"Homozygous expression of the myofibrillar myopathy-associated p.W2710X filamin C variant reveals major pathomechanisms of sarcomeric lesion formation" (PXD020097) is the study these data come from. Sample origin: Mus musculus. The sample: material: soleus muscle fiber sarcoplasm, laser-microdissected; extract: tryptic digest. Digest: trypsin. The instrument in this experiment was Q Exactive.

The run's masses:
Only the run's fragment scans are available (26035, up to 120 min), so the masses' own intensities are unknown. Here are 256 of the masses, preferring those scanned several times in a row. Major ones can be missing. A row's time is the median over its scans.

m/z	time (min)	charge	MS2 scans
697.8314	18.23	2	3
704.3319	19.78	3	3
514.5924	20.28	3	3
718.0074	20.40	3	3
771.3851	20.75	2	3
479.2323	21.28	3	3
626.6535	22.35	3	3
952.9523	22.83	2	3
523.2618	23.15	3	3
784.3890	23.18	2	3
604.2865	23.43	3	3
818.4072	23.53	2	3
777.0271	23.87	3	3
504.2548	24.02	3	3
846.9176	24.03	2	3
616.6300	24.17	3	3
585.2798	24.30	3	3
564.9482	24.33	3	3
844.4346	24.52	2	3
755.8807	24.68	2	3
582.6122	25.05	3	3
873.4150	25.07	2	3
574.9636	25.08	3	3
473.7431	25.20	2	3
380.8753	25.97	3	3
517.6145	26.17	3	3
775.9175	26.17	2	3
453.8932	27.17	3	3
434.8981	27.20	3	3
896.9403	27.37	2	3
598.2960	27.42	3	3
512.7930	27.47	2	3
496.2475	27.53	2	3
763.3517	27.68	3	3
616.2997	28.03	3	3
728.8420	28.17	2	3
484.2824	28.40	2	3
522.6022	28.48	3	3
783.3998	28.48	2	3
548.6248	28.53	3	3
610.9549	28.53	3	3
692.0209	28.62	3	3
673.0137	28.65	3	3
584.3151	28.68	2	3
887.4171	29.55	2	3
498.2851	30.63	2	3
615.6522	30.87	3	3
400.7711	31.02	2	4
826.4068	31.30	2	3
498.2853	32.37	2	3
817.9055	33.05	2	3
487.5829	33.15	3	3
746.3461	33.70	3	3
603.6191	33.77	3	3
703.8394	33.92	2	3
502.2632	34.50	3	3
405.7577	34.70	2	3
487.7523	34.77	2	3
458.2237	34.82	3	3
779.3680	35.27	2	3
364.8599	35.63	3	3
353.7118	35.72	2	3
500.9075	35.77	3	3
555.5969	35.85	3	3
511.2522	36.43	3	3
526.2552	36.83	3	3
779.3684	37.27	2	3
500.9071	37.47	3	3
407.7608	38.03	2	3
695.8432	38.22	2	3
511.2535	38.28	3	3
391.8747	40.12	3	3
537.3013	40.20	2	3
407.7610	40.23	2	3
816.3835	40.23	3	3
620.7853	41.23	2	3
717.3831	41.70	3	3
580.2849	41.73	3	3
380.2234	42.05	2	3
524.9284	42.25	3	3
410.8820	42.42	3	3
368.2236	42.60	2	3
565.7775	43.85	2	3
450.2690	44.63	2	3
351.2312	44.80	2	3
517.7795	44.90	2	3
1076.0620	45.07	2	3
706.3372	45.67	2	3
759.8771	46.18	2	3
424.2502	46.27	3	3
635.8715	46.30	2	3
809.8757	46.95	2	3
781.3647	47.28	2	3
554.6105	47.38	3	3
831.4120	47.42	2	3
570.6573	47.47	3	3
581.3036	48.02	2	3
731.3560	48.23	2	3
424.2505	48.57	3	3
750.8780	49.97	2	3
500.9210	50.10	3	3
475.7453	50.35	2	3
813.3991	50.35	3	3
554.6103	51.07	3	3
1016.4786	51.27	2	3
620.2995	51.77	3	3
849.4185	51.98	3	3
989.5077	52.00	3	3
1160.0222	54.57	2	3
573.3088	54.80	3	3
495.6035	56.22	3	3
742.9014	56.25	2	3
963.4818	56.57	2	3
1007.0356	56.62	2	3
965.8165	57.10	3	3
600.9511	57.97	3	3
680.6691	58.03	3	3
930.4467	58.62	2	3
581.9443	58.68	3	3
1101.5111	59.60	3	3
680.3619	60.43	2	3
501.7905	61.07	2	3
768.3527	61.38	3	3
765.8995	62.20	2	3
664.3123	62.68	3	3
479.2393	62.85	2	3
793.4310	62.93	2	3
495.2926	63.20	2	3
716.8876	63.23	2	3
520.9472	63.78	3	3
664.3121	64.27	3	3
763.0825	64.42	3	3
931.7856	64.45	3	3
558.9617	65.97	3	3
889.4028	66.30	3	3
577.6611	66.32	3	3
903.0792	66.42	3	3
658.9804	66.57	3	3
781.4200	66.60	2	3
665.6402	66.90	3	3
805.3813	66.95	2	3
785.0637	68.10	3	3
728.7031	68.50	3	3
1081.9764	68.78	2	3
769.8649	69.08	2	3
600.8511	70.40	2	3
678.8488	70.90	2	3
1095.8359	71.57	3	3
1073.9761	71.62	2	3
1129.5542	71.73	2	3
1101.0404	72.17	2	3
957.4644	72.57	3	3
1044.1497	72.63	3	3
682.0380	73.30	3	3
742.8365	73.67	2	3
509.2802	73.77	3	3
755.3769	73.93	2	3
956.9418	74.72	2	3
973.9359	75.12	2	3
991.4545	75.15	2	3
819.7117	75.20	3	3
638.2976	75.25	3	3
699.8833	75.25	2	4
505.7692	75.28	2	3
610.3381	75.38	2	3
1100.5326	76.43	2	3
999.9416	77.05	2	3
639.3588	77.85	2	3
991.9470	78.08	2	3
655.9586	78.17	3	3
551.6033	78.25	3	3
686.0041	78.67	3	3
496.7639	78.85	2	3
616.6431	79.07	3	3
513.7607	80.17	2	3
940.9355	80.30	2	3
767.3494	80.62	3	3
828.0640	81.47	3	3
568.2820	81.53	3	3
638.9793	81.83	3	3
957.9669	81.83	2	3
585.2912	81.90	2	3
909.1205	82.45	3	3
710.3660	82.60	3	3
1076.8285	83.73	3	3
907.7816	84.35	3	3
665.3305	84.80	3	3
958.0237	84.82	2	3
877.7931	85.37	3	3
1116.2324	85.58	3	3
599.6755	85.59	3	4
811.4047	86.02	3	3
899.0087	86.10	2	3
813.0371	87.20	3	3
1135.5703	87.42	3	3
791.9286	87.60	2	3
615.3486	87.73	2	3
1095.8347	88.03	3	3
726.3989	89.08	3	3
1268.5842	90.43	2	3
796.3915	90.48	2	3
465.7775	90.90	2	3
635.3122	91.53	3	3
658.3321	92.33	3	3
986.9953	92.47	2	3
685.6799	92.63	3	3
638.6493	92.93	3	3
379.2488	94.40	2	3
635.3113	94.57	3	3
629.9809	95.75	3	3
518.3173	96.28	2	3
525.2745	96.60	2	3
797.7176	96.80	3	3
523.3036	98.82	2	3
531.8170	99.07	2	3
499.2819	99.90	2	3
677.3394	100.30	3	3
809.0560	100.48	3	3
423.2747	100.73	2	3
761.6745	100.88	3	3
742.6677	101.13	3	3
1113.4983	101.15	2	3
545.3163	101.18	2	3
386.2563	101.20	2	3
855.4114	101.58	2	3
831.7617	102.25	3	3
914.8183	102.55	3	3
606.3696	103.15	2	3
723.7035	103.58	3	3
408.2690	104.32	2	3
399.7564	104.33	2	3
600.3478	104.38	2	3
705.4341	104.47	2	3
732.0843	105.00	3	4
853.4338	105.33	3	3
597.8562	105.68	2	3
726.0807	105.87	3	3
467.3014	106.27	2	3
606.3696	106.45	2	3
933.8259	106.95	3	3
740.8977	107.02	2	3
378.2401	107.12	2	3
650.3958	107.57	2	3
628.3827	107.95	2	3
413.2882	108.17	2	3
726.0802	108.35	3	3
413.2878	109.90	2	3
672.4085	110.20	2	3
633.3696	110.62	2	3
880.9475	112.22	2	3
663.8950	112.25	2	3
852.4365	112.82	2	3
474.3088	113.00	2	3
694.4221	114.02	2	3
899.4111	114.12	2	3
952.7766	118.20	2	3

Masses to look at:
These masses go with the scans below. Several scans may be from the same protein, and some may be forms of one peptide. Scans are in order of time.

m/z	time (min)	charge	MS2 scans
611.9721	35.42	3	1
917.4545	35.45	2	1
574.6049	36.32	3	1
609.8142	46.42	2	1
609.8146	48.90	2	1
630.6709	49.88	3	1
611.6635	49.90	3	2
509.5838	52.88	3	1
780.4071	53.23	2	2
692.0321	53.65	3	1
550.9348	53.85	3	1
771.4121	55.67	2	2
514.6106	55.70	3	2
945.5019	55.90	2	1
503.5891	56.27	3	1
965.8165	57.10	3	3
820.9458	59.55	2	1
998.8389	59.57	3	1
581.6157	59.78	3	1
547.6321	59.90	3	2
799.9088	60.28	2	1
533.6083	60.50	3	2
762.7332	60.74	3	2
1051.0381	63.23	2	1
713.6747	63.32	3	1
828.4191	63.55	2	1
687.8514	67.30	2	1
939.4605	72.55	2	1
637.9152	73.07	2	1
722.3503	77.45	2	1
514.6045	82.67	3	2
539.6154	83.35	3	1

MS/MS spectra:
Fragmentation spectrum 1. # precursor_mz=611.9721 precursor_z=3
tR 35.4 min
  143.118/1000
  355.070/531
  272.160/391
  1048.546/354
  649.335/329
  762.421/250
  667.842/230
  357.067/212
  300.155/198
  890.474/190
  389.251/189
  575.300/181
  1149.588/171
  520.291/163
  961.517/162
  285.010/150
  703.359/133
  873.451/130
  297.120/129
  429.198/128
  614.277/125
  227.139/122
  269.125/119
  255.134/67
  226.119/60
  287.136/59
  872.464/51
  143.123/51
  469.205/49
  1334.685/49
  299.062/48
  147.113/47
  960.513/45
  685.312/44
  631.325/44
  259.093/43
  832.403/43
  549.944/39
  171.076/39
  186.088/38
Potential peptides: {"(cam)-LEEAGGATSAQIEMNKK": 0.90}
From: Myosin-2 (Myh2, G3UW82) (or a close relative)
Assigned peaks: y1 147.113, y3 389.251, y4 520.291, y5 649.335, y6 762.421, y7 890.474, y8 961.517, y9 1048.546, y10 1149.588, y10++ 575.300, y13 1334.685, y13++ 667.842, y14++ 703.359, y16++ 832.403, b2 300.155, b3 429.198, b6 614.277, b7 685.312, y5-H2O 631.325, y7-H2O 872.464, y7-NH3 873.451, a1 143.118, a2 272.160, internal AGG 186.088, internal EE 259.093, internal SAQ-H2O 269.125, internal SAQ 287.136

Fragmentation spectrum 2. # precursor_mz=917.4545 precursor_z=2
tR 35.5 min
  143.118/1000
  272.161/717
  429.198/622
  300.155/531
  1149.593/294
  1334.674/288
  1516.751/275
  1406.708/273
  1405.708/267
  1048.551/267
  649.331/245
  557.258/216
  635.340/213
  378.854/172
Potential peptides: {"(cam)-LEEAGGATSAQIEMNKK": 0.40}
From: Myosin-2 (Myh2, G3UW82) (or a close relative), if the peptide is right
Assigned peaks: y5 649.331, y9 1048.551, y10 1149.593, y13 1334.674, y14 1405.708, b2 300.155, b3 429.198, b5 557.258, y15-H2O 1516.751, a1 143.118, a2 272.161, y14 isotope 1406.708

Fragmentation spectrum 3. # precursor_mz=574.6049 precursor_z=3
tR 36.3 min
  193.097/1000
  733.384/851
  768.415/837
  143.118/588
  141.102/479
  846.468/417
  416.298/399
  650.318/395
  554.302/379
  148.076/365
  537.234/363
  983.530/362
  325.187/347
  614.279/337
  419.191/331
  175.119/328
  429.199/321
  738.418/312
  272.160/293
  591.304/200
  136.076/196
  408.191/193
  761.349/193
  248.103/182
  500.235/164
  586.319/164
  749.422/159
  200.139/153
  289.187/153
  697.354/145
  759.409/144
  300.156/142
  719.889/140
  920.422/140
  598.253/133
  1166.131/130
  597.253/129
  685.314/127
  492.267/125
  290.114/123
Compared with scan 1, this peptide measures about 112.10 Da lighter. The peaks in common include that scan's b2, b3, b6 and b7. Moved by the same mass: scan 1's y4 to 408.191 (y3 here), y5 to 537.234 (y4 here), y6 to 650.318 (y5 here).
Potential peptides: {"(cam)-LEEAGGATSAQIEM(ox)NK": 0.70}
From: Myosin-2 (Myh2, G3UW82) (or a close relative), if the peptide is right
Assigned peaks: y3 408.191, y4 537.234, y5 650.318, b2 300.156, b3 429.199, b4 500.235, b6 614.279, b7 685.314, y5-CH4SO 586.319, y6-NH3 761.349, a1 143.118, a2 272.160

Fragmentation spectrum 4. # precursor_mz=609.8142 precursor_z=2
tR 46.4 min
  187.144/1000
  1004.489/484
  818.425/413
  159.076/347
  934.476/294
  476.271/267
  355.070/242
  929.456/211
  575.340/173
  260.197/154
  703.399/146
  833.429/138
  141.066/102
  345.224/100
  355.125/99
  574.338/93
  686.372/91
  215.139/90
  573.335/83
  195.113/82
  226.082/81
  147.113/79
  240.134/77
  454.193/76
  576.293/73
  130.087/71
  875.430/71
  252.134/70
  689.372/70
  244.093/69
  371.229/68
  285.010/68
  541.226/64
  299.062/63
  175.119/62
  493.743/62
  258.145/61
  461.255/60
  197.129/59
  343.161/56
Potential peptides: {"(cam)-TLEDQVSELK": 0.55, "TLE(cam)DQVSELK": 0.20}
Same sequence; the site is what is uncertain.
From: Myosin-2 (Myh2, G3UW82) (or a close relative), if the peptide is right
Assigned peaks, taking the likeliest candidate: y1 147.113, y2 260.197, y4 476.271, y5 575.340, y6 703.399, y7 818.425, b1 159.076, y1-NH3 130.087, y3-H2O 371.229, y6-NH3 686.372, y8-H2O 929.456, internal DQV 343.161

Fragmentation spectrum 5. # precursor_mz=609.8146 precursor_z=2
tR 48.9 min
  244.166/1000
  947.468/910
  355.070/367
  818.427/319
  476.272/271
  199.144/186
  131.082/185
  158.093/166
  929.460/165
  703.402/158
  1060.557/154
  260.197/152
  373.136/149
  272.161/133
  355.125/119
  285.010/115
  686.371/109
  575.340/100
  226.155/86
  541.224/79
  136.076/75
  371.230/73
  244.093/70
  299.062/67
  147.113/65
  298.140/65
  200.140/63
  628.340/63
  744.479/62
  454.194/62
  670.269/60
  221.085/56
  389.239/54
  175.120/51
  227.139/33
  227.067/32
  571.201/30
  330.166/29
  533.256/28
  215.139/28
Potential peptides: {"(cam)-TLEDQVSELK": 0.75}
From: Myosin-2 (Myh2, G3UW82) (or a close relative), if the peptide is right
Assigned peaks: y1 147.113, y2 260.197, y3 389.239, y4 476.272, y5 575.340, y6 703.402, y7 818.427, y8 947.468, y9 1060.557, b2 272.161, y3-H2O 371.230, y6-NH3 686.371, y8-H2O 929.460, a1 131.082, a2 244.166, internal DQ 244.093, internal SEL 330.166, internal EDQ-H2O 355.125, internal EDQ 373.136

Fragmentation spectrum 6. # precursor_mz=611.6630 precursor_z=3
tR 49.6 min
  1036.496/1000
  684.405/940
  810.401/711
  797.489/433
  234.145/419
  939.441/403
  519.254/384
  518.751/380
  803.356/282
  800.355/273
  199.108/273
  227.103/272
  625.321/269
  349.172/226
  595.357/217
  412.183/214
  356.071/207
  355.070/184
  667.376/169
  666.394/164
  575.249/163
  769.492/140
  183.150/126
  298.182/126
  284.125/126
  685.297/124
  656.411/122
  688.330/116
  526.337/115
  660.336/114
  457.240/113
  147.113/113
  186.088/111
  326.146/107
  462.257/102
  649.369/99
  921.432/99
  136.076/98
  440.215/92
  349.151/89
Potential peptides: {"KVLNASAIPEGQYIDSK": 0.99}
From: Myosin-2 (Myh2, G3UW82)
Assigned peaks: y1 147.113, y2 234.145, y3 349.172, y4 462.257, y5 625.321, y7 810.401, y8 939.441, y9 1036.496, y9++ 518.751, b5 526.337, b7 684.405, b8 797.489, y8-H2O 921.432, b6-H2O 595.357, b6-H2O++ 298.182, b7-H2O 666.394, b7-NH3 667.376, a7 656.411, a8 769.492, internal NA 186.088, internal PE-CO 199.108, internal PE 227.103, internal PEG 284.125, internal GQY 349.151, internal PEGQ 412.183, internal PEGQY 575.249, internal PEGQYI 688.330, imm. Y 136.076, y9++ isotope 519.254

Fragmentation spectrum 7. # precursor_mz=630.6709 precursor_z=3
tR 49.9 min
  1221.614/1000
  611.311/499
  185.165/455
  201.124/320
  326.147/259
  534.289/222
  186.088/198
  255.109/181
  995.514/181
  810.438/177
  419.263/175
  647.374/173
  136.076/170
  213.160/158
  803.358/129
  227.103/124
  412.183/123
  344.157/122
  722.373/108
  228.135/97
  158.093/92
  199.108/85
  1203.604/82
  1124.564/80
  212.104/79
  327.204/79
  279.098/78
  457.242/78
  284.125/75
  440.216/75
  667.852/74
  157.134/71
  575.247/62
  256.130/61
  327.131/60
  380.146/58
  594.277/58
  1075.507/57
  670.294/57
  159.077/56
Potential peptides: {"VLNASAIPEGQYIDSK(cam)K": 0.60, "VLNASAIPEGQYIDSKK(cam)": 0.10}
Same sequence; the site is what is uncertain.
From: Myosin-2 (Myh2, G3UW82), if the peptide is right
Assigned peaks, taking the likeliest candidate: y3 419.263, y4 534.289, y5 647.374, y6 810.438, y8 995.514, y9 1124.564, y10 1221.614, y10++ 611.311, y11++ 667.852, b2 213.160, b3 327.204, y10-H2O 1203.604, a2 185.165, internal NA-CO 158.093, internal AS 159.077, internal NA 186.088, internal PE-CO 199.108, internal PE 227.103, internal LN 228.135, internal PEG 284.125, internal NASA 344.157, internal PEGQ 412.183, internal PEGQY 575.247, imm. Y 136.076

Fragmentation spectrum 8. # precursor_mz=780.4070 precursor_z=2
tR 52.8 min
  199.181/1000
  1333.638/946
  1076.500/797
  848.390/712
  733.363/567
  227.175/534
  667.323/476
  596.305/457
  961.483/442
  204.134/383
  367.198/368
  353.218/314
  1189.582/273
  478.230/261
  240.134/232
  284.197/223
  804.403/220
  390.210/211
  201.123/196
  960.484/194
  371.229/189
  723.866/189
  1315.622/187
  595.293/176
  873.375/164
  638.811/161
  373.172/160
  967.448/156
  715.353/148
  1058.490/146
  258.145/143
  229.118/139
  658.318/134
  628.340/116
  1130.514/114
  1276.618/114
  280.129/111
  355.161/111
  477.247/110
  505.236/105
Potential peptides: no reliable match

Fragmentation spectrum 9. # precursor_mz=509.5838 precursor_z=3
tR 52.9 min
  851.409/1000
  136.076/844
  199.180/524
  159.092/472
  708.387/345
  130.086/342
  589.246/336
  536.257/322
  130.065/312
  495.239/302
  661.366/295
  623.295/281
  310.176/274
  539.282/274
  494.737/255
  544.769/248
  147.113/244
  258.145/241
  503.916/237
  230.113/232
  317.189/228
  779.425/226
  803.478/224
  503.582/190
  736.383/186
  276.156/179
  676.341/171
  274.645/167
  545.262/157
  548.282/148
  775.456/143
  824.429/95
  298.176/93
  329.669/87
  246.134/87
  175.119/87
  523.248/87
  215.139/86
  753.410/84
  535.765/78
Potential peptides: {"LLGSIDIDHTQYK, carrying an aluminium ion in place of three protons (+23.958 Da) at an undetermined site": 0.85}
From: Myosin-2 (Myh2, G3UW82) (or a close relative)
Assigned peaks: y1 147.113, y2 310.176, y4 539.282, y5 676.341, b6 623.295, b7 736.383, b8 851.409, b9++ 494.737, b10++ 545.262, y1-NH3 130.086, y5-H2O++ 329.669, b10-H2O++ 536.257, a2 199.180, a7 708.387, prec-H2O+++ 503.582, internal TQ 230.113, internal LGS 258.145, imm. Y 136.076, b9++ isotope 495.239, prec-H2O+++ isotope 503.916

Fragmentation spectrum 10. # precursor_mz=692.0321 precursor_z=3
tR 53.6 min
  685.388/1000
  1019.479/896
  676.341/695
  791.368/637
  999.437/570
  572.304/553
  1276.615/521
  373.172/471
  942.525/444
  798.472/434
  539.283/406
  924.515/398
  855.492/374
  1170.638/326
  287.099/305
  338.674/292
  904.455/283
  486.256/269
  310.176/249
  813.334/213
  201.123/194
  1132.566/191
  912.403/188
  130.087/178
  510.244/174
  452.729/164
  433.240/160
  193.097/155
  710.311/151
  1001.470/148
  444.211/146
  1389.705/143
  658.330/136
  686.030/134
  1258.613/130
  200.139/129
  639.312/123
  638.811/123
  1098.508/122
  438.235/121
Potential peptides: {"KASEK(fo)LLGSIDIDHTQYK": 0.50, "(fo)-KASEKLLGSIDIDHTQYK": 0.35}
Same sequence; the site is what is uncertain.
From: Myosin-2 (Myh2, G3UW82) (or a close relative)
Assigned peaks, taking the likeliest candidate: y2 310.176, y3 438.235, y4 539.283, y5 676.341, y5++ 338.674, y6 791.368, y7 904.455, y7++ 452.729, y8 1019.479, y8++ 510.244, y9 1132.566, y11 1276.615, y11++ 638.811, y12 1389.705, b2 200.139, b5 572.304, b6 685.388, b7 798.472, b8 855.492, b9 942.525, b11 1170.638, y1-NH3 130.087, y5-H2O 658.330, y8-H2O 1001.470, y11-H2O 1258.613, b9-H2O 924.515, prec-H2O+++ 686.030, internal SI 201.123, internal SEK(fo) 373.172, internal ASEK(fo) 444.211, internal SEK(fo)L 486.256, y11++ isotope 639.312

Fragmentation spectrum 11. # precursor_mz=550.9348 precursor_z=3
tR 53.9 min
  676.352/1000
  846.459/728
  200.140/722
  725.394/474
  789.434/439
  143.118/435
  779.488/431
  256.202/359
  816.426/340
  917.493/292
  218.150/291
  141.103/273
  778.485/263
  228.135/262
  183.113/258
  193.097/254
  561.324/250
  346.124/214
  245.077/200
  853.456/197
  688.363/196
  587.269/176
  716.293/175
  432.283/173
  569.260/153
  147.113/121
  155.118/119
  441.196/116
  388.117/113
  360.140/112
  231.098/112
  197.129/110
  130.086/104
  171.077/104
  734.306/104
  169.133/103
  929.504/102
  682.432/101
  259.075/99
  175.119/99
Potential peptides: {"NLTEEM(ox)AGLDETIAK": 0.99}
From: Myosin-2 (Myh2, G3UW82) (or a close relative)
Assigned peaks: y1 147.113, y2 218.150, y4 432.283, y5 561.324, y6 676.352, y7 789.434, y8 846.459, y9 917.493, b2 228.135, b5 587.269, b6 734.306, y1-NH3 130.086, b4-NH3 441.196, b5-H2O 569.260, b6-H2O 716.293, a2 200.140, internal TE 231.098, internal DE 245.077, internal DET 346.124, internal TEE 360.140

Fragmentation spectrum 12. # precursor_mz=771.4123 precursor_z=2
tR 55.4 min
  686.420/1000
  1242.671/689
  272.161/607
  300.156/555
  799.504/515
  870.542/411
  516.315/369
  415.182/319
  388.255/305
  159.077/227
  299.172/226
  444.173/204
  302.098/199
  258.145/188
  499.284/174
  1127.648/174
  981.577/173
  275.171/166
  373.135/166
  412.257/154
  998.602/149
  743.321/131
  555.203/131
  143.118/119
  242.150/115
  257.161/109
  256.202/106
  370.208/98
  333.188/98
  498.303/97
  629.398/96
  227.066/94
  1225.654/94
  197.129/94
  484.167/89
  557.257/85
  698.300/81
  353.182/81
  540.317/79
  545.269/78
Potential peptides: {"(cam)-IEDEQAIGIQLQK": 0.45, "IE(cam)DEQAIGIQLQK": 0.30}
Same sequence; the site is what is uncertain.
From: Myosin-2 (Myh2, G3UW82), if the peptide is right
Assigned peaks, taking the likeliest candidate: y2 275.171, y3 388.255, y4 516.315, y5 629.398, y6 686.420, y7 799.504, y8 870.542, y9 998.602, y10 1127.648, y11 1242.671, b2 300.156, b3 415.182, b6 743.321, y2-H2O 257.161, y2-NH3 258.145, y4-H2O 498.303, y4-NH3 499.284, y9-NH3 981.577, y11-NH3 1225.654, a1 143.118, a2 272.161, internal IQ 242.150, internal GIQ 299.172, internal QLQ 370.208, internal DEQ 373.135, internal IGIQ 412.257, internal DEQA 444.173

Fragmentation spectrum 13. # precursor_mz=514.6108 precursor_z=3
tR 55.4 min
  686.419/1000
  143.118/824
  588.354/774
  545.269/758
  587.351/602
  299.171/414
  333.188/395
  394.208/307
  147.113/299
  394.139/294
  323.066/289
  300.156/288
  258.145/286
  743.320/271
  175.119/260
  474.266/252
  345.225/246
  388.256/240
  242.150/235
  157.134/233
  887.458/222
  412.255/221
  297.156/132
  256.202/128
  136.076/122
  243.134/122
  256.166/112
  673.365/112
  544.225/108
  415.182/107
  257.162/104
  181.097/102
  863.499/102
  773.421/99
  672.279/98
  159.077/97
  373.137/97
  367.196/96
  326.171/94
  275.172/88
Potential peptides: {"(cam)-IEDEQAIGIQLQK": 0.65}
From: Myosin-2 (Myh2, G3UW82), if the peptide is right
Assigned peaks: y1 147.113, y2 275.172, y3 388.256, y6 686.419, b2 300.156, b3 415.182, b4 544.225, b5 672.279, b6 743.320, y2-H2O 257.162, y2-NH3 258.145, a1 143.118, internal AIG 242.150, internal GIQ 299.171, internal DEQ 373.137, internal IGIQ 412.255

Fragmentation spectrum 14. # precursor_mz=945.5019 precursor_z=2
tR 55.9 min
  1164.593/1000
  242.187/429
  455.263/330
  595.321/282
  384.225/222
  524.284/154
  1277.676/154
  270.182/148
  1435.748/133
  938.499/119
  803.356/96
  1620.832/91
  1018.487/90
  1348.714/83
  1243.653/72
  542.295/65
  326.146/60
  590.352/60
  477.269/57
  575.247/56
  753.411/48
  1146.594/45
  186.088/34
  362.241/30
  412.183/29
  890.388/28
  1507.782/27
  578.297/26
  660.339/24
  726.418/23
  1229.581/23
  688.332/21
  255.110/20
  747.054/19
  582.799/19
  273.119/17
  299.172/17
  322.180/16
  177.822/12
Potential peptides: {"(cam)-VLNASAIPEGQYIDSKK": 0.70}
From: Myosin-2 (Myh2, G3UW82), if the peptide is right
Assigned peaks: y3 362.241, y4 477.269, y5 590.352, y6 753.411, y8 938.499, y10 1164.593, y10++ 582.799, y11 1277.676, y12 1348.714, y13 1435.748, y15 1620.832, b2 270.182, b3 384.225, b4 455.263, b5 542.295, b7 726.418, b5-H2O 524.284, b6-H2O 595.321, a2 242.187, internal NA 186.088, internal NAS-H2O 255.110, internal NAS 273.119, internal LNA 299.172, internal PEGQ 412.183, internal PEGQY 575.247, internal PEGQYI 688.332

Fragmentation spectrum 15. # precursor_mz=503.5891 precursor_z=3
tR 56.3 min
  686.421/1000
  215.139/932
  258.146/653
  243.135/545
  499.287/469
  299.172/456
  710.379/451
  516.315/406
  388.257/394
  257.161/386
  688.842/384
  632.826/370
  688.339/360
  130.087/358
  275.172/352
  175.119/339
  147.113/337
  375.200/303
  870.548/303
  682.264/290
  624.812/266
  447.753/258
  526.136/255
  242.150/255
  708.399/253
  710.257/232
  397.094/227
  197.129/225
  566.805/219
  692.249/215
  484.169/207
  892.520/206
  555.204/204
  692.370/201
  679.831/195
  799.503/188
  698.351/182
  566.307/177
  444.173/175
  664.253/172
Potential peptides: {"IEDEQAIGIQLQK, carrying an aluminium ion in place of three protons (+23.958 Da) at an undetermined site": 0.90}
From: Myosin-2 (Myh2, G3UW82)
Assigned peaks: y1 147.113, y2 275.172, y3 388.257, y4 516.315, y6 686.421, y7 799.503, y8 870.548, b2 243.135, b6 710.257, y1-NH3 130.087, y2-H2O 257.161, y2-NH3 258.146, y4-NH3 499.287, y11-H2O++ 624.812, b6-H2O 692.249, a2 215.139, a6 682.264, internal IQ 242.150, internal GIQ 299.172, internal D(al)EQ 397.094, internal ED(al)EQ 526.136

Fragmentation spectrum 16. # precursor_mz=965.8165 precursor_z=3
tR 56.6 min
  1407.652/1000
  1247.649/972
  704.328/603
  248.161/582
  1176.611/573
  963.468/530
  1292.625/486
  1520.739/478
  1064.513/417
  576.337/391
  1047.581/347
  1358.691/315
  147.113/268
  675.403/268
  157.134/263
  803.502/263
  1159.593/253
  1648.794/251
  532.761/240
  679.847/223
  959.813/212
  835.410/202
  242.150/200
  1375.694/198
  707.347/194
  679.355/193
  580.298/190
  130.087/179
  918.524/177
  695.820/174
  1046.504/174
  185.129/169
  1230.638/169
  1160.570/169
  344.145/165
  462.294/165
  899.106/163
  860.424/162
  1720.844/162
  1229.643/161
Potential peptides: {"ALQEAH(cam)QQTLDDLQAEEDKVNTLTK": 0.50, "(cam)-ALQEAHQQTLDDLQAEEDKVNTLTK": 0.10, "ALQE(cam)AHQQTLDDLQAEEDKVNTLTK": 0.10}
Same sequence; the site is what is uncertain.
From: Myosin-2 (Myh2, G3UW82) (or a close relative), if the peptide is right
Assigned peaks, taking the likeliest candidate: y1 147.113, y2 248.161, y4 462.294, y5 576.337, y6 675.403, y7 803.502, y8 918.524, y9 1047.581, y10 1176.611, y11 1247.649, y12 1375.694, b2 185.129, b6 707.347, b7 835.410, b8 963.468, b9 1064.513, b9++ 532.761, b11 1292.625, b12 1407.652, b12++ 704.328, b13 1520.739, b14 1648.794, b15++ 860.424, b20++ 1160.570, y1-NH3 130.087, y11-H2O 1229.643, y11-NH3 1230.638, y12-NH3 1358.691, y12-H2O++ 679.355, y12-NH3++ 679.847, b9-H2O 1046.504, b10-H2O 1159.593, b10-H2O++ 580.298, b12-NH3++ 695.820, a2 157.134, prec-H2O+++ 959.813, internal LQ 242.150, internal LDD 344.145

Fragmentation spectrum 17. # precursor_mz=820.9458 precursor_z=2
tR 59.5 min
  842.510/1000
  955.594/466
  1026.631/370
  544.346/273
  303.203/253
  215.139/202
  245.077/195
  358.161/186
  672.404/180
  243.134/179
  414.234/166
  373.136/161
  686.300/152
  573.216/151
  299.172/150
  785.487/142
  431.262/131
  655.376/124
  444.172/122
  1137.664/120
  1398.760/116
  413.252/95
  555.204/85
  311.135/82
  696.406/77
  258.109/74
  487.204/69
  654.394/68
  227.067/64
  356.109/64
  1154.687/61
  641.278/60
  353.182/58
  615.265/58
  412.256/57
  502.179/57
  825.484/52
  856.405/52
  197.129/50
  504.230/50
Potential peptides: {"IEDEQAIGIQLQK(fo)K": 0.90}
From: Myosin-2 (Myh2, G3UW82)
Assigned peaks: y2 303.203, y3 431.262, y4 544.346, y5 672.404, y6 785.487, y7 842.510, y8 955.594, y9 1026.631, y10 1154.687, y12 1398.760, b2 243.134, b3 358.161, b4 487.204, b5 615.265, b6 686.300, b8 856.405, y3-H2O 413.252, y3-NH3 414.234, y5-NH3 655.376, y7-NH3 825.484, y10-NH3 1137.664, a2 215.139, internal ED-H2O 227.067, internal ED 245.077, internal EQ 258.109, internal GIQ 299.172, internal DEQ 373.136, internal IGIQ 412.256, internal DEQA 444.172, internal EDEQ 502.179

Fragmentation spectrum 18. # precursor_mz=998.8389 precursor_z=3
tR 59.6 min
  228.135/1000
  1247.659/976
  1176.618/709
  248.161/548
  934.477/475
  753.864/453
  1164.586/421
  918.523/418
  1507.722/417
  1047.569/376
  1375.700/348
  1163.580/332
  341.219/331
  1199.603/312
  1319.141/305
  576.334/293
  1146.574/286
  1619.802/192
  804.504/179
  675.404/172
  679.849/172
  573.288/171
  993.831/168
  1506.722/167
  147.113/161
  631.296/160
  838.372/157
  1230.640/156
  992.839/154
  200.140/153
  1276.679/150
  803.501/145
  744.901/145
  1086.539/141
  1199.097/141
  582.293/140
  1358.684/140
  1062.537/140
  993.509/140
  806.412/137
Potential peptides: {"(fo)-KALQEAHQQTLDDLQAEEDKVNTLTK": 0.75, "K(fo)ALQEAHQQTLDDLQAEEDKVNTLTK": 0.15}
Same sequence; the site is what is uncertain.
From: Myosin-2 (Myh2, G3UW82) (or a close relative)
Assigned peaks, taking the likeliest candidate: y1 147.113, y2 248.161, y5 576.334, y6 675.404, y7 803.501, y8 918.523, y9 1047.569, y10 1176.618, y11 1247.659, y12 1375.700, y13++ 744.901, y21++ 1199.097, b2 228.135, b3 341.219, b7 806.412, b8 934.477, b9 1062.537, b10 1163.580, b10++ 582.293, b11 1276.679, b13 1506.722, b13++ 753.864, b14 1619.802, y12-NH3 1358.684, y12-NH3++ 679.849, y19-NH3++ 1086.539, y23-NH3++ 1319.141, b10-H2O++ 573.288, a2 200.140, prec-H2O+++ 992.839, b10 isotope 1164.586, y21++ isotope 1199.603

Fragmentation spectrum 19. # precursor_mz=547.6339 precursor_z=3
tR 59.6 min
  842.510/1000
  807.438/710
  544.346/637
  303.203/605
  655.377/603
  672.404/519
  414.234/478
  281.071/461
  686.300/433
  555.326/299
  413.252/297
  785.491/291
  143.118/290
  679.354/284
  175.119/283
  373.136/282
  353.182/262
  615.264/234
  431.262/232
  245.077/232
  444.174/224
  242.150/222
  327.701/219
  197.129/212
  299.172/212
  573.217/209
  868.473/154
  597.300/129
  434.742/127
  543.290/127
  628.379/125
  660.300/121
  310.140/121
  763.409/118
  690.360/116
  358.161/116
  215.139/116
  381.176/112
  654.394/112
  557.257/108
The same neutral mass as scan 17, at another charge and at about the same time. Recurring here: scan 17's b5, b6, y2, y3, y4, y5, y6 and y7.
Potential peptides: {"IEDEQAIGIQLQK(fo)K": 0.55, "IEDEQAIGIQLQKK(fo)": 0.35}
Same sequence; the site is what is uncertain.
From: Myosin-2 (Myh2, G3UW82)
Assigned peaks, taking the likeliest candidate: y2 303.203, y3 431.262, y4 544.346, y5 672.404, y6 785.491, y7 842.510, b3 358.161, b5 615.264, b6 686.300, y3-H2O 413.252, y3-NH3 414.234, y5-NH3 655.377, a2 215.139, internal IQ 242.150, internal ED 245.077, internal GIQ 299.172, internal DEQ 373.136, internal DEQA 444.174

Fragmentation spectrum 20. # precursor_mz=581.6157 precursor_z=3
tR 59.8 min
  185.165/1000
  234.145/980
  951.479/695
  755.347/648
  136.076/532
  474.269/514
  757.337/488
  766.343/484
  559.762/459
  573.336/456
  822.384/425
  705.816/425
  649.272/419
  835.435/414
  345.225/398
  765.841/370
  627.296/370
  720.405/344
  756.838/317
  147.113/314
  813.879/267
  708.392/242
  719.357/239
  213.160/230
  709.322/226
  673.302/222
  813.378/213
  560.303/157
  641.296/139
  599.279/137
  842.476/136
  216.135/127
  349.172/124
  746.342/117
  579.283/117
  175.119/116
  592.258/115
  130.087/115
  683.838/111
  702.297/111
Potential peptides: {"VLNASAIPEGQYIDSK plus a potassium ion in place of a proton (+37.956 Da), site not determined": 0.40}
From: Myosin-2 (Myh2, G3UW82), if the peptide is right
Assigned peaks: y1 147.113, y2 234.145, y3 349.172, y12++ 673.302, y14++ 765.841, y15++ 822.384, b2 213.160, y1-NH3 130.087, y2-H2O 216.135, y14-H2O++ 756.838, y14-NH3++ 757.337, y15-H2O++ 813.378, y15-NH3++ 813.879, a2 185.165, imm. Y 136.076, y14++ isotope 766.343

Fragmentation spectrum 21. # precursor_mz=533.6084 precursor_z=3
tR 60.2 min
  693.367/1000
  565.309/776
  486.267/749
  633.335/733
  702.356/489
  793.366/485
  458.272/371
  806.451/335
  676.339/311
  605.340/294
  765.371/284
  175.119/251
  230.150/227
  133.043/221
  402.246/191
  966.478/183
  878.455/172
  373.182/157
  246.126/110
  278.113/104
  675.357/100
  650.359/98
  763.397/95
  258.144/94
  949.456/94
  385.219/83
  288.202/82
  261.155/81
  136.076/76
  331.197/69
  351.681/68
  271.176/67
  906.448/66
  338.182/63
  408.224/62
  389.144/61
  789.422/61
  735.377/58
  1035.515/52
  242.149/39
Potential peptides: {"RESIFC(cam)IQYNIR": 0.99}
From: Myosin-2 (Myh2, G3UW82) (or a close relative)
Assigned peaks: y1 175.119, y2 288.202, y3 402.246, y4 565.309, y5 693.367, y6 806.451, y7 966.478, b3 373.182, b4 486.267, b5 633.335, b6 793.366, b7 906.448, y2-NH3 271.176, y3-NH3 385.219, y5-NH3 676.339, y6-NH3 789.422, y7-NH3 949.456, a4 458.272, a5 605.340, a6 765.371, a7 878.455, internal IQ 242.149, internal YN 278.113, imm. C(cam) 133.043, imm. Y 136.076

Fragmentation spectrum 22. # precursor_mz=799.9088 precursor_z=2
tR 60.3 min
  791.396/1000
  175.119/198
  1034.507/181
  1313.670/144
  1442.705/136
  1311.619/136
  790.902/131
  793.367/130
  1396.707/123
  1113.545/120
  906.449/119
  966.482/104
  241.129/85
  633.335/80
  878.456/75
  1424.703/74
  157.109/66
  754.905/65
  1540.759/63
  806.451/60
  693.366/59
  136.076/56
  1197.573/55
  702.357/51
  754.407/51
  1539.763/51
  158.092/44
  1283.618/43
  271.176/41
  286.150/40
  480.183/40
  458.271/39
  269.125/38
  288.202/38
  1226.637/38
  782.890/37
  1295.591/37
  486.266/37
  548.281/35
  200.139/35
Same neutral mass as scan 21, in a different charge state and at about the same time. The peaks in common include that scan's b5, b6, b7, y1, y2, y5, y6 and y7.
Potential peptides: {"RESIFC(cam)IQYNIR": 0.99}
From: Myosin-2 (Myh2, G3UW82) (or a close relative)
Assigned peaks: y1 175.119, y2 288.202, y5 693.366, y6 806.451, y7 966.482, y8 1113.545, y9 1226.637, y10 1313.670, y11 1442.705, b2 286.150, b4 486.266, b5 633.335, b6 793.367, b7 906.449, b8 1034.507, b9 1197.573, b10 1311.619, b11 1424.703, y1-H2O 157.109, y1-NH3 158.092, y2-NH3 271.176, y4-NH3 548.281, b2-NH3 269.125, a4 458.271, a7 878.456, a10 1283.618, a11 1396.707, prec-H2O++ 790.902, prec-NH3++ 791.396, imm. Y 136.076

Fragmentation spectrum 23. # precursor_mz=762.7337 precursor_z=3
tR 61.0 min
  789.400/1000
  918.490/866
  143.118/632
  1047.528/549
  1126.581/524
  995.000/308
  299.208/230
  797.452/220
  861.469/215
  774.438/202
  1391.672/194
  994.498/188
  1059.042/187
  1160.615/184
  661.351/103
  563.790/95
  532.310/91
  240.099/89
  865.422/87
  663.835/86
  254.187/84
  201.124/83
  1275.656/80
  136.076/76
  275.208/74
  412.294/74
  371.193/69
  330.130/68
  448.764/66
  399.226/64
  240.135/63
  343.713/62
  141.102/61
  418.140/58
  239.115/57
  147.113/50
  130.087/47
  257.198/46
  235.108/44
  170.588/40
Potential peptides: {"(cam)-IKLEQQVDDLEGSLEQEKK": 0.70}
From: Myosin-2 (Myh2, G3UW82) (or a close relative), if the peptide is right
Assigned peaks: y1 147.113, y2 275.208, y4 532.310, y5 661.351, y6 774.438, y7 861.469, y8 918.490, y9 1047.528, y10 1160.615, y11 1275.656, y17++ 994.498, b2 299.208, b3 412.294, b6 797.452, b6++ 399.226, b7++ 448.764, b9 1126.581, b9++ 563.790, y1-NH3 130.087, y2-H2O 257.198, b2-H2O++ 141.102, a1 143.118, internal SL 201.124, internal VDD 330.130, internal LEQ 371.193, y17++ isotope 995.000

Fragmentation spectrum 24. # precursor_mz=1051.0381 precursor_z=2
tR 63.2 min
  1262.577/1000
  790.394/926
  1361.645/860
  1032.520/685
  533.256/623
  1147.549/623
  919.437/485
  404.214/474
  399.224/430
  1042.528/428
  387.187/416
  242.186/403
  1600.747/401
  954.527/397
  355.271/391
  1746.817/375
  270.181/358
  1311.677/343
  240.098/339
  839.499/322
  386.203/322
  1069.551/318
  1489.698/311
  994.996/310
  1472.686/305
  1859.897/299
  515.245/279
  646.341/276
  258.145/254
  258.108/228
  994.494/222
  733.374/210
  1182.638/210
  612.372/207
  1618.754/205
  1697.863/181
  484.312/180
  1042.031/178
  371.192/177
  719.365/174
Potential peptides: {"IKLEQQVDDLEGSLEQEK": 0.99}
From: Myosin-2 (Myh2, G3UW82) (or a close relative)
Assigned peaks: y3 404.214, y4 533.256, y5 646.341, y6 733.374, y7 790.394, y8 919.437, y9 1032.520, y10 1147.549, y11 1262.577, y12 1361.645, y13 1489.698, y15 1746.817, y16 1859.897, y17++ 994.494, b2 242.186, b3 355.271, b4 484.312, b5 612.372, b7 839.499, b8 954.527, b9 1069.551, b10 1182.638, b11 1311.677, b15 1697.863, y2-H2O 258.145, y3-H2O 386.203, y3-NH3 387.187, y4-H2O 515.245, y13-NH3 1472.686, y14-NH3 1600.747, b13-H2O++ 719.365, prec-H2O++ 1042.031, prec-NH3++ 1042.528, internal EQ-H2O 240.098, internal EQ 258.108, internal LEQ 371.192, y17++ isotope 994.996

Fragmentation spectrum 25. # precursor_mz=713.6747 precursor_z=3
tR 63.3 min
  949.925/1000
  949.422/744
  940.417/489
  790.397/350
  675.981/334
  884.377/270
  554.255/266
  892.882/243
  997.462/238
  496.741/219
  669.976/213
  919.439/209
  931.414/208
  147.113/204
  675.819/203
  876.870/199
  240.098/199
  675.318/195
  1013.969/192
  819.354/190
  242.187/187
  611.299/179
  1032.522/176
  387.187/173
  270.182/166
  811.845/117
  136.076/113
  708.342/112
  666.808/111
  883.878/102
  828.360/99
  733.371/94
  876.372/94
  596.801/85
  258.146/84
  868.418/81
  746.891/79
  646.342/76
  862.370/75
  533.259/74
Compared with scan 24, the neutral mass is about 37.94 Da heavier. Shared peaks include that scan's b2, y4, y5, y6, y7, y8 and y9.
Potential peptides: {"IKLEQQVDDLEGSLEQEK + a calcium ion in place of two protons (+37.947 Da) (site open)": 0.90}
From: Myosin-2 (Myh2, G3UW82) (or a close relative)
Assigned peaks: y1 147.113, y4 533.259, y5 646.342, y6 733.371, y7 790.397, y8 919.439, y9 1032.522, y14++ 828.360, y15++ 892.882, y16++ 949.422, y17+++ 675.981, b2 242.187, b8++ 496.741, b9++ 554.255, b11++ 675.318, y2-H2O 258.146, y3-NH3 387.187, y14-H2O++ 819.354, y15-H2O++ 883.878, y16-H2O++ 940.417, b11-NH3++ 666.808, b11++ isotope 675.819, y16++ isotope 949.925

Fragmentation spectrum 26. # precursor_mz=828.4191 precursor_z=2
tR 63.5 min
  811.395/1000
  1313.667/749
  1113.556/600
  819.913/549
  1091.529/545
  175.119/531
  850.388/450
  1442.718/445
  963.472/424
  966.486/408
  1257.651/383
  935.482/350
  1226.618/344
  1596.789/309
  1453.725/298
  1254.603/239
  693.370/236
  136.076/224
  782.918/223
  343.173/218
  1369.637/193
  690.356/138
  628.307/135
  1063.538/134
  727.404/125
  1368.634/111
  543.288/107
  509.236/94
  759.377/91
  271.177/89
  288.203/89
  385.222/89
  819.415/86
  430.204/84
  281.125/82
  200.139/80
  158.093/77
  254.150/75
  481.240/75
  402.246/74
Compared with scan 21, this peptide measures about 57.02 Da heavier. The peaks in common include that scan's y1, y2, y3, y5 and y7. Shifted by that mass: scan 21's b3 to 430.204, b4 to 543.288, b5 to 690.356, b6 to 850.388, b7 to 963.472.
Potential peptides: {"(cam)-RESIFC(cam)IQYNIR": 0.90}
From: Myosin-2 (Myh2, G3UW82) (or a close relative)
Assigned peaks: y1 175.119, y2 288.203, y3 402.246, y5 693.370, y7 966.486, y8 1113.556, y10 1313.667, y11 1442.718, b2 343.173, b3 430.204, b4 543.288, b5 690.356, b6 850.388, b7 963.472, b8 1091.529, b9 1254.603, b10 1368.634, y1-NH3 158.093, y2-NH3 271.177, y3-NH3 385.222, a7 935.482, a8 1063.538, prec-H2O++ 819.415, prec-NH3++ 819.913, imm. Y 136.076

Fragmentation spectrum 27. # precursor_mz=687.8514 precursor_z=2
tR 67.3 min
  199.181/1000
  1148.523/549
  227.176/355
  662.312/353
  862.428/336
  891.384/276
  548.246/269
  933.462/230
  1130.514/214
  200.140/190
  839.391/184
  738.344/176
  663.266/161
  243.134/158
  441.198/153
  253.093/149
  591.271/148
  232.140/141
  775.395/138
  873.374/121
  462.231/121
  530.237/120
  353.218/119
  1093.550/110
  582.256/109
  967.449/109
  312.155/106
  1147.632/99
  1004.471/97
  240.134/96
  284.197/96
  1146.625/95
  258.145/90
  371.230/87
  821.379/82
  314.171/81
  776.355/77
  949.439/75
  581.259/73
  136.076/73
Potential peptides: {"LLGSIDIDHTQY": 0.50, "LLGSLDIDHTQY": 0.50}
These differ only by I and L, which have the same mass.
From: Myosin-2 (Myh2, G3UW82) (or a close relative)
Assigned peaks, taking the likeliest candidate: y4 548.246, y6 776.355, y7 891.384, y8 1004.471, y10 1148.523, b2 227.176, b3 284.197, b4 371.230, y4-H2O 530.237, y7-H2O 873.374, y10-H2O 1130.514, b4-H2O 353.218, a2 199.181, internal LGS-H2O 240.134, internal DH 253.093, internal LGS 258.145, imm. Y 136.076

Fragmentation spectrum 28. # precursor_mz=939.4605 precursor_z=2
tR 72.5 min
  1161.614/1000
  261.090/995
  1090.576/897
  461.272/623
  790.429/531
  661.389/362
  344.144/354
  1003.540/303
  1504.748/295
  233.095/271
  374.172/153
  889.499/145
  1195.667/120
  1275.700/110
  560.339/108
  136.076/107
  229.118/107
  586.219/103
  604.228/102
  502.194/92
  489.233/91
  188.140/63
Potential peptides: {"MEIDDLASNVETVSK(fo)AK": 0.90}
From: Myosin-2 (Myh2, G3UW82)
Assigned peaks: y4 461.272, y5 560.339, y6 661.389, y7 790.429, y8 889.499, y9 1003.540, y10 1090.576, y11 1161.614, y14 1504.748, b2 261.090, b3 374.172, b5 604.228, b5-H2O 586.219, a2 233.095, internal ID 229.118, internal IDD 344.144

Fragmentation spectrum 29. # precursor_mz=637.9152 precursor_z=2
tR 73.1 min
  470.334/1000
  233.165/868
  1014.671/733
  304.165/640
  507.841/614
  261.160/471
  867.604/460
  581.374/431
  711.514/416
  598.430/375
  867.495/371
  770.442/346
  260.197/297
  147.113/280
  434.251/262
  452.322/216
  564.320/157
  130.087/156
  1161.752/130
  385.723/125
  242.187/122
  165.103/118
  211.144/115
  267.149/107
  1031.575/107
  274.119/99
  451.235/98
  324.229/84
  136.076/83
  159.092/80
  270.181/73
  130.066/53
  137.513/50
Potential peptides: {"LFFK(fo)IKPLLK": 0.90}
From: Myosin-2 (Myh2, G3UW82) (or a close relative)
Assigned peaks: y1 147.113, y2 260.197, y4 470.334, y5 598.430, y6 711.514, y7 867.604, y8 1014.671, y8++ 507.841, y9 1161.752, y9++ 581.374, b2 261.160, b4 564.320, y1-NH3 130.087, y2-H2O 242.187, y4-H2O 452.322, a2 233.165, internal PL 211.144, internal K(fo)I 270.181, internal FK(fo) 304.165, internal PLL 324.229, internal FFK(fo) 451.235

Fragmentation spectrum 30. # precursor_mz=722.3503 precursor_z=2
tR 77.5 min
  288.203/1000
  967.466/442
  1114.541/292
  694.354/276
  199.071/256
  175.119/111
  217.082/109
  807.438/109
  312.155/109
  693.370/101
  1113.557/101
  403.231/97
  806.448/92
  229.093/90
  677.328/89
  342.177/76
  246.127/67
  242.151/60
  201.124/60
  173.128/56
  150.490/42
Potential peptides: {"ESIFC(cam)IQYN(deam)IR": 0.99}
From: Myosin-2 (Myh2, G3UW82) (or a close relative)
Assigned peaks: y1 175.119, y2 288.203, y3 403.231, y5 694.354, y6 807.438, y7 967.466, y8 1114.541, b2 217.082, y5-NH3 677.328, b2-H2O 199.071, b3-H2O 312.155, internal SI-CO 173.128, internal SI 201.124, internal IQ 242.151

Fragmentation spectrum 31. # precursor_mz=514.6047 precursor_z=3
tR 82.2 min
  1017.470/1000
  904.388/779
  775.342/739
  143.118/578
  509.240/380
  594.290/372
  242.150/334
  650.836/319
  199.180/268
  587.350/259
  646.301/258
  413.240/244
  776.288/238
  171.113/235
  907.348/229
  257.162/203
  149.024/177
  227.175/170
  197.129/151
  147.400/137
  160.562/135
Potential peptides: {"AGLLGLLEEMRD(-h2o)DK": 0.20, "AGLLGLLEEMRDD(-h2o)K": 0.20}
Same sequence; the site is what is uncertain.
From: Myosin-2 (Myh2, G3UW82) (or a close relative), if the peptide is right
Assigned peaks, taking the likeliest candidate: y5 646.301, y6 775.342, y7 904.388, y8 1017.470, y8++ 509.240, y10++ 594.290, y11++ 650.836, b3 242.150, internal GL-CO 143.118, internal GL 171.113, internal LL-CO 199.180, internal LL 227.175, internal GLLE 413.240

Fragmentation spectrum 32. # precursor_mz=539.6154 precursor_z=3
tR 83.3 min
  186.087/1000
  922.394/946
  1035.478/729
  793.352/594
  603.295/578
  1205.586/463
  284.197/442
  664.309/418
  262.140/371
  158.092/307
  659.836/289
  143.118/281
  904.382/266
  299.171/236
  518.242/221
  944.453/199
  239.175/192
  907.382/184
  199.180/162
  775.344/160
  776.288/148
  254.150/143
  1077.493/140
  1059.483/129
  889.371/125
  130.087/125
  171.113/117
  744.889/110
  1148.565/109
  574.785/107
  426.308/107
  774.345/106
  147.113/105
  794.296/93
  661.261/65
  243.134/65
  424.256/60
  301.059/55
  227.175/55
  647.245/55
Potential peptides: {"(cam)-AGLLGLLEEMRDDK": 0.90}
From: Myosin-2 (Myh2, G3UW82) (or a close relative)
Assigned peaks: y1 147.113, y2 262.140, y5 664.309, y6 793.352, y7 922.394, y8 1035.478, y8++ 518.242, y9 1148.565, y9++ 574.785, y10 1205.586, y10++ 603.295, y11++ 659.836, y13++ 744.889, b2 186.087, b3 299.171, y1-NH3 130.087, y6-H2O 775.344, y7-H2O 904.382, a2 158.092, internal GL-CO 143.118, internal GL 171.113, internal LL-CO 199.180, internal LL 227.175, internal LE 243.134, internal GLL 284.197

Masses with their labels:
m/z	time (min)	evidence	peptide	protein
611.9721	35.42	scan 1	(cam)-LEEAGGATSAQIEMNKK	Myh2 (or a close relative)
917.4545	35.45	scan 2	(cam)-LEEAGGATSAQIEMNKK (only a guess)	Myh2 (or a close relative), if the peptide is right
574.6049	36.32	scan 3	(cam)-LEEAGGATSAQIEM(ox)NK (uncertain)	Myh2 (or a close relative), if the peptide is right
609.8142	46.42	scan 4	(cam)-TLEDQVSELK (uncertain)	Myh2 (or a close relative), if the peptide is right
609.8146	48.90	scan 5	(cam)-TLEDQVSELK (uncertain)	Myh2 (or a close relative), if the peptide is right
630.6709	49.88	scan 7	VLNASAIPEGQYIDSK(cam)K (uncertain)	Myh2, if the peptide is right
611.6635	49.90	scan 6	KVLNASAIPEGQYIDSK	Myh2
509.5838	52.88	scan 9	LLGSIDIDHTQYK + an aluminium ion in place of three protons (+23.958 Da) (site open)	Myh2 (or a close relative)
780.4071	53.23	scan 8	not assigned	-
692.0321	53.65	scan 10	KASEK(fo)LLGSIDIDHTQYK (site uncertain)	Myh2 (or a close relative)
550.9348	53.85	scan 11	NLTEEM(ox)AGLDETIAK	Myh2 (or a close relative)
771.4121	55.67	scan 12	(cam)-IEDEQAIGIQLQK (only a guess)	Myh2, if the peptide is right
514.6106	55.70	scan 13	(cam)-IEDEQAIGIQLQK (uncertain)	Myh2, if the peptide is right
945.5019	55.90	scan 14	(cam)-VLNASAIPEGQYIDSKK (uncertain)	Myh2, if the peptide is right
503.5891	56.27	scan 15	IEDEQAIGIQLQK with an aluminium ion in place of three protons (+23.958 Da) (unlocalised)	Myh2
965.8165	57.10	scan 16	ALQEAH(cam)QQTLDDLQAEEDKVNTLTK (uncertain)	Myh2 (or a close relative), if the peptide is right
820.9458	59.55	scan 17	IEDEQAIGIQLQK(fo)K	Myh2
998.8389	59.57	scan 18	(fo)-KALQEAHQQTLDDLQAEEDKVNTLTK (site uncertain)	Myh2 (or a close relative)
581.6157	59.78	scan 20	VLNASAIPEGQYIDSK with a potassium ion in place of a proton (+37.956 Da); the site is not settled (only a guess)	Myh2, if the peptide is right
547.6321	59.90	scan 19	IEDEQAIGIQLQK(fo)K (site uncertain)	Myh2
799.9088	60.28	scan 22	RESIFC(cam)IQYNIR	Myh2 (or a close relative)
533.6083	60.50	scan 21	RESIFC(cam)IQYNIR	Myh2 (or a close relative)
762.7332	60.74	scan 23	(cam)-IKLEQQVDDLEGSLEQEKK (uncertain)	Myh2 (or a close relative), if the peptide is right
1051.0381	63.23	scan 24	IKLEQQVDDLEGSLEQEK	Myh2 (or a close relative)
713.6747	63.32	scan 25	IKLEQQVDDLEGSLEQEK with a calcium ion in place of two protons (+37.947 Da); the site is not settled	Myh2 (or a close relative)
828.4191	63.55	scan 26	(cam)-RESIFC(cam)IQYNIR	Myh2 (or a close relative)
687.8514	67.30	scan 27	LLGSIDIDHTQY (I or L uncertain)	Myh2 (or a close relative)
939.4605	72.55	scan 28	MEIDDLASNVETVSK(fo)AK	Myh2
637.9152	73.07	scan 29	LFFK(fo)IKPLLK	Myh2 (or a close relative)
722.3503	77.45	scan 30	ESIFC(cam)IQYN(deam)IR	Myh2 (or a close relative)
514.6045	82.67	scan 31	AGLLGLLEEMRD(-h2o)DK (only a guess)	Myh2 (or a close relative), if the peptide is right
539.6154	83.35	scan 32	(cam)-AGLLGLLEEMRDDK	Myh2 (or a close relative)

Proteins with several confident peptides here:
- Scans 1, 6, 9, 10, 11, 15, 17, 18, 19, 21, 22, 24, 25, 26, 27, 28, 29, 30 and 32: 15 peptides of Myosin-2 (Myh2, G3UW82). These scans cover residues 730-764, 774-787, 815-826, 839-848, 984-998, 1004-1029, 1032-1049, 1101-1114, 1157-1173 and 1233-1249 of its 1942 residues. 11 of the peptides could also come from a close relative. Scans 2, 3, 4, 5, 7, 12, 13, 14, 16, 20, 23 and 31 may belong here too.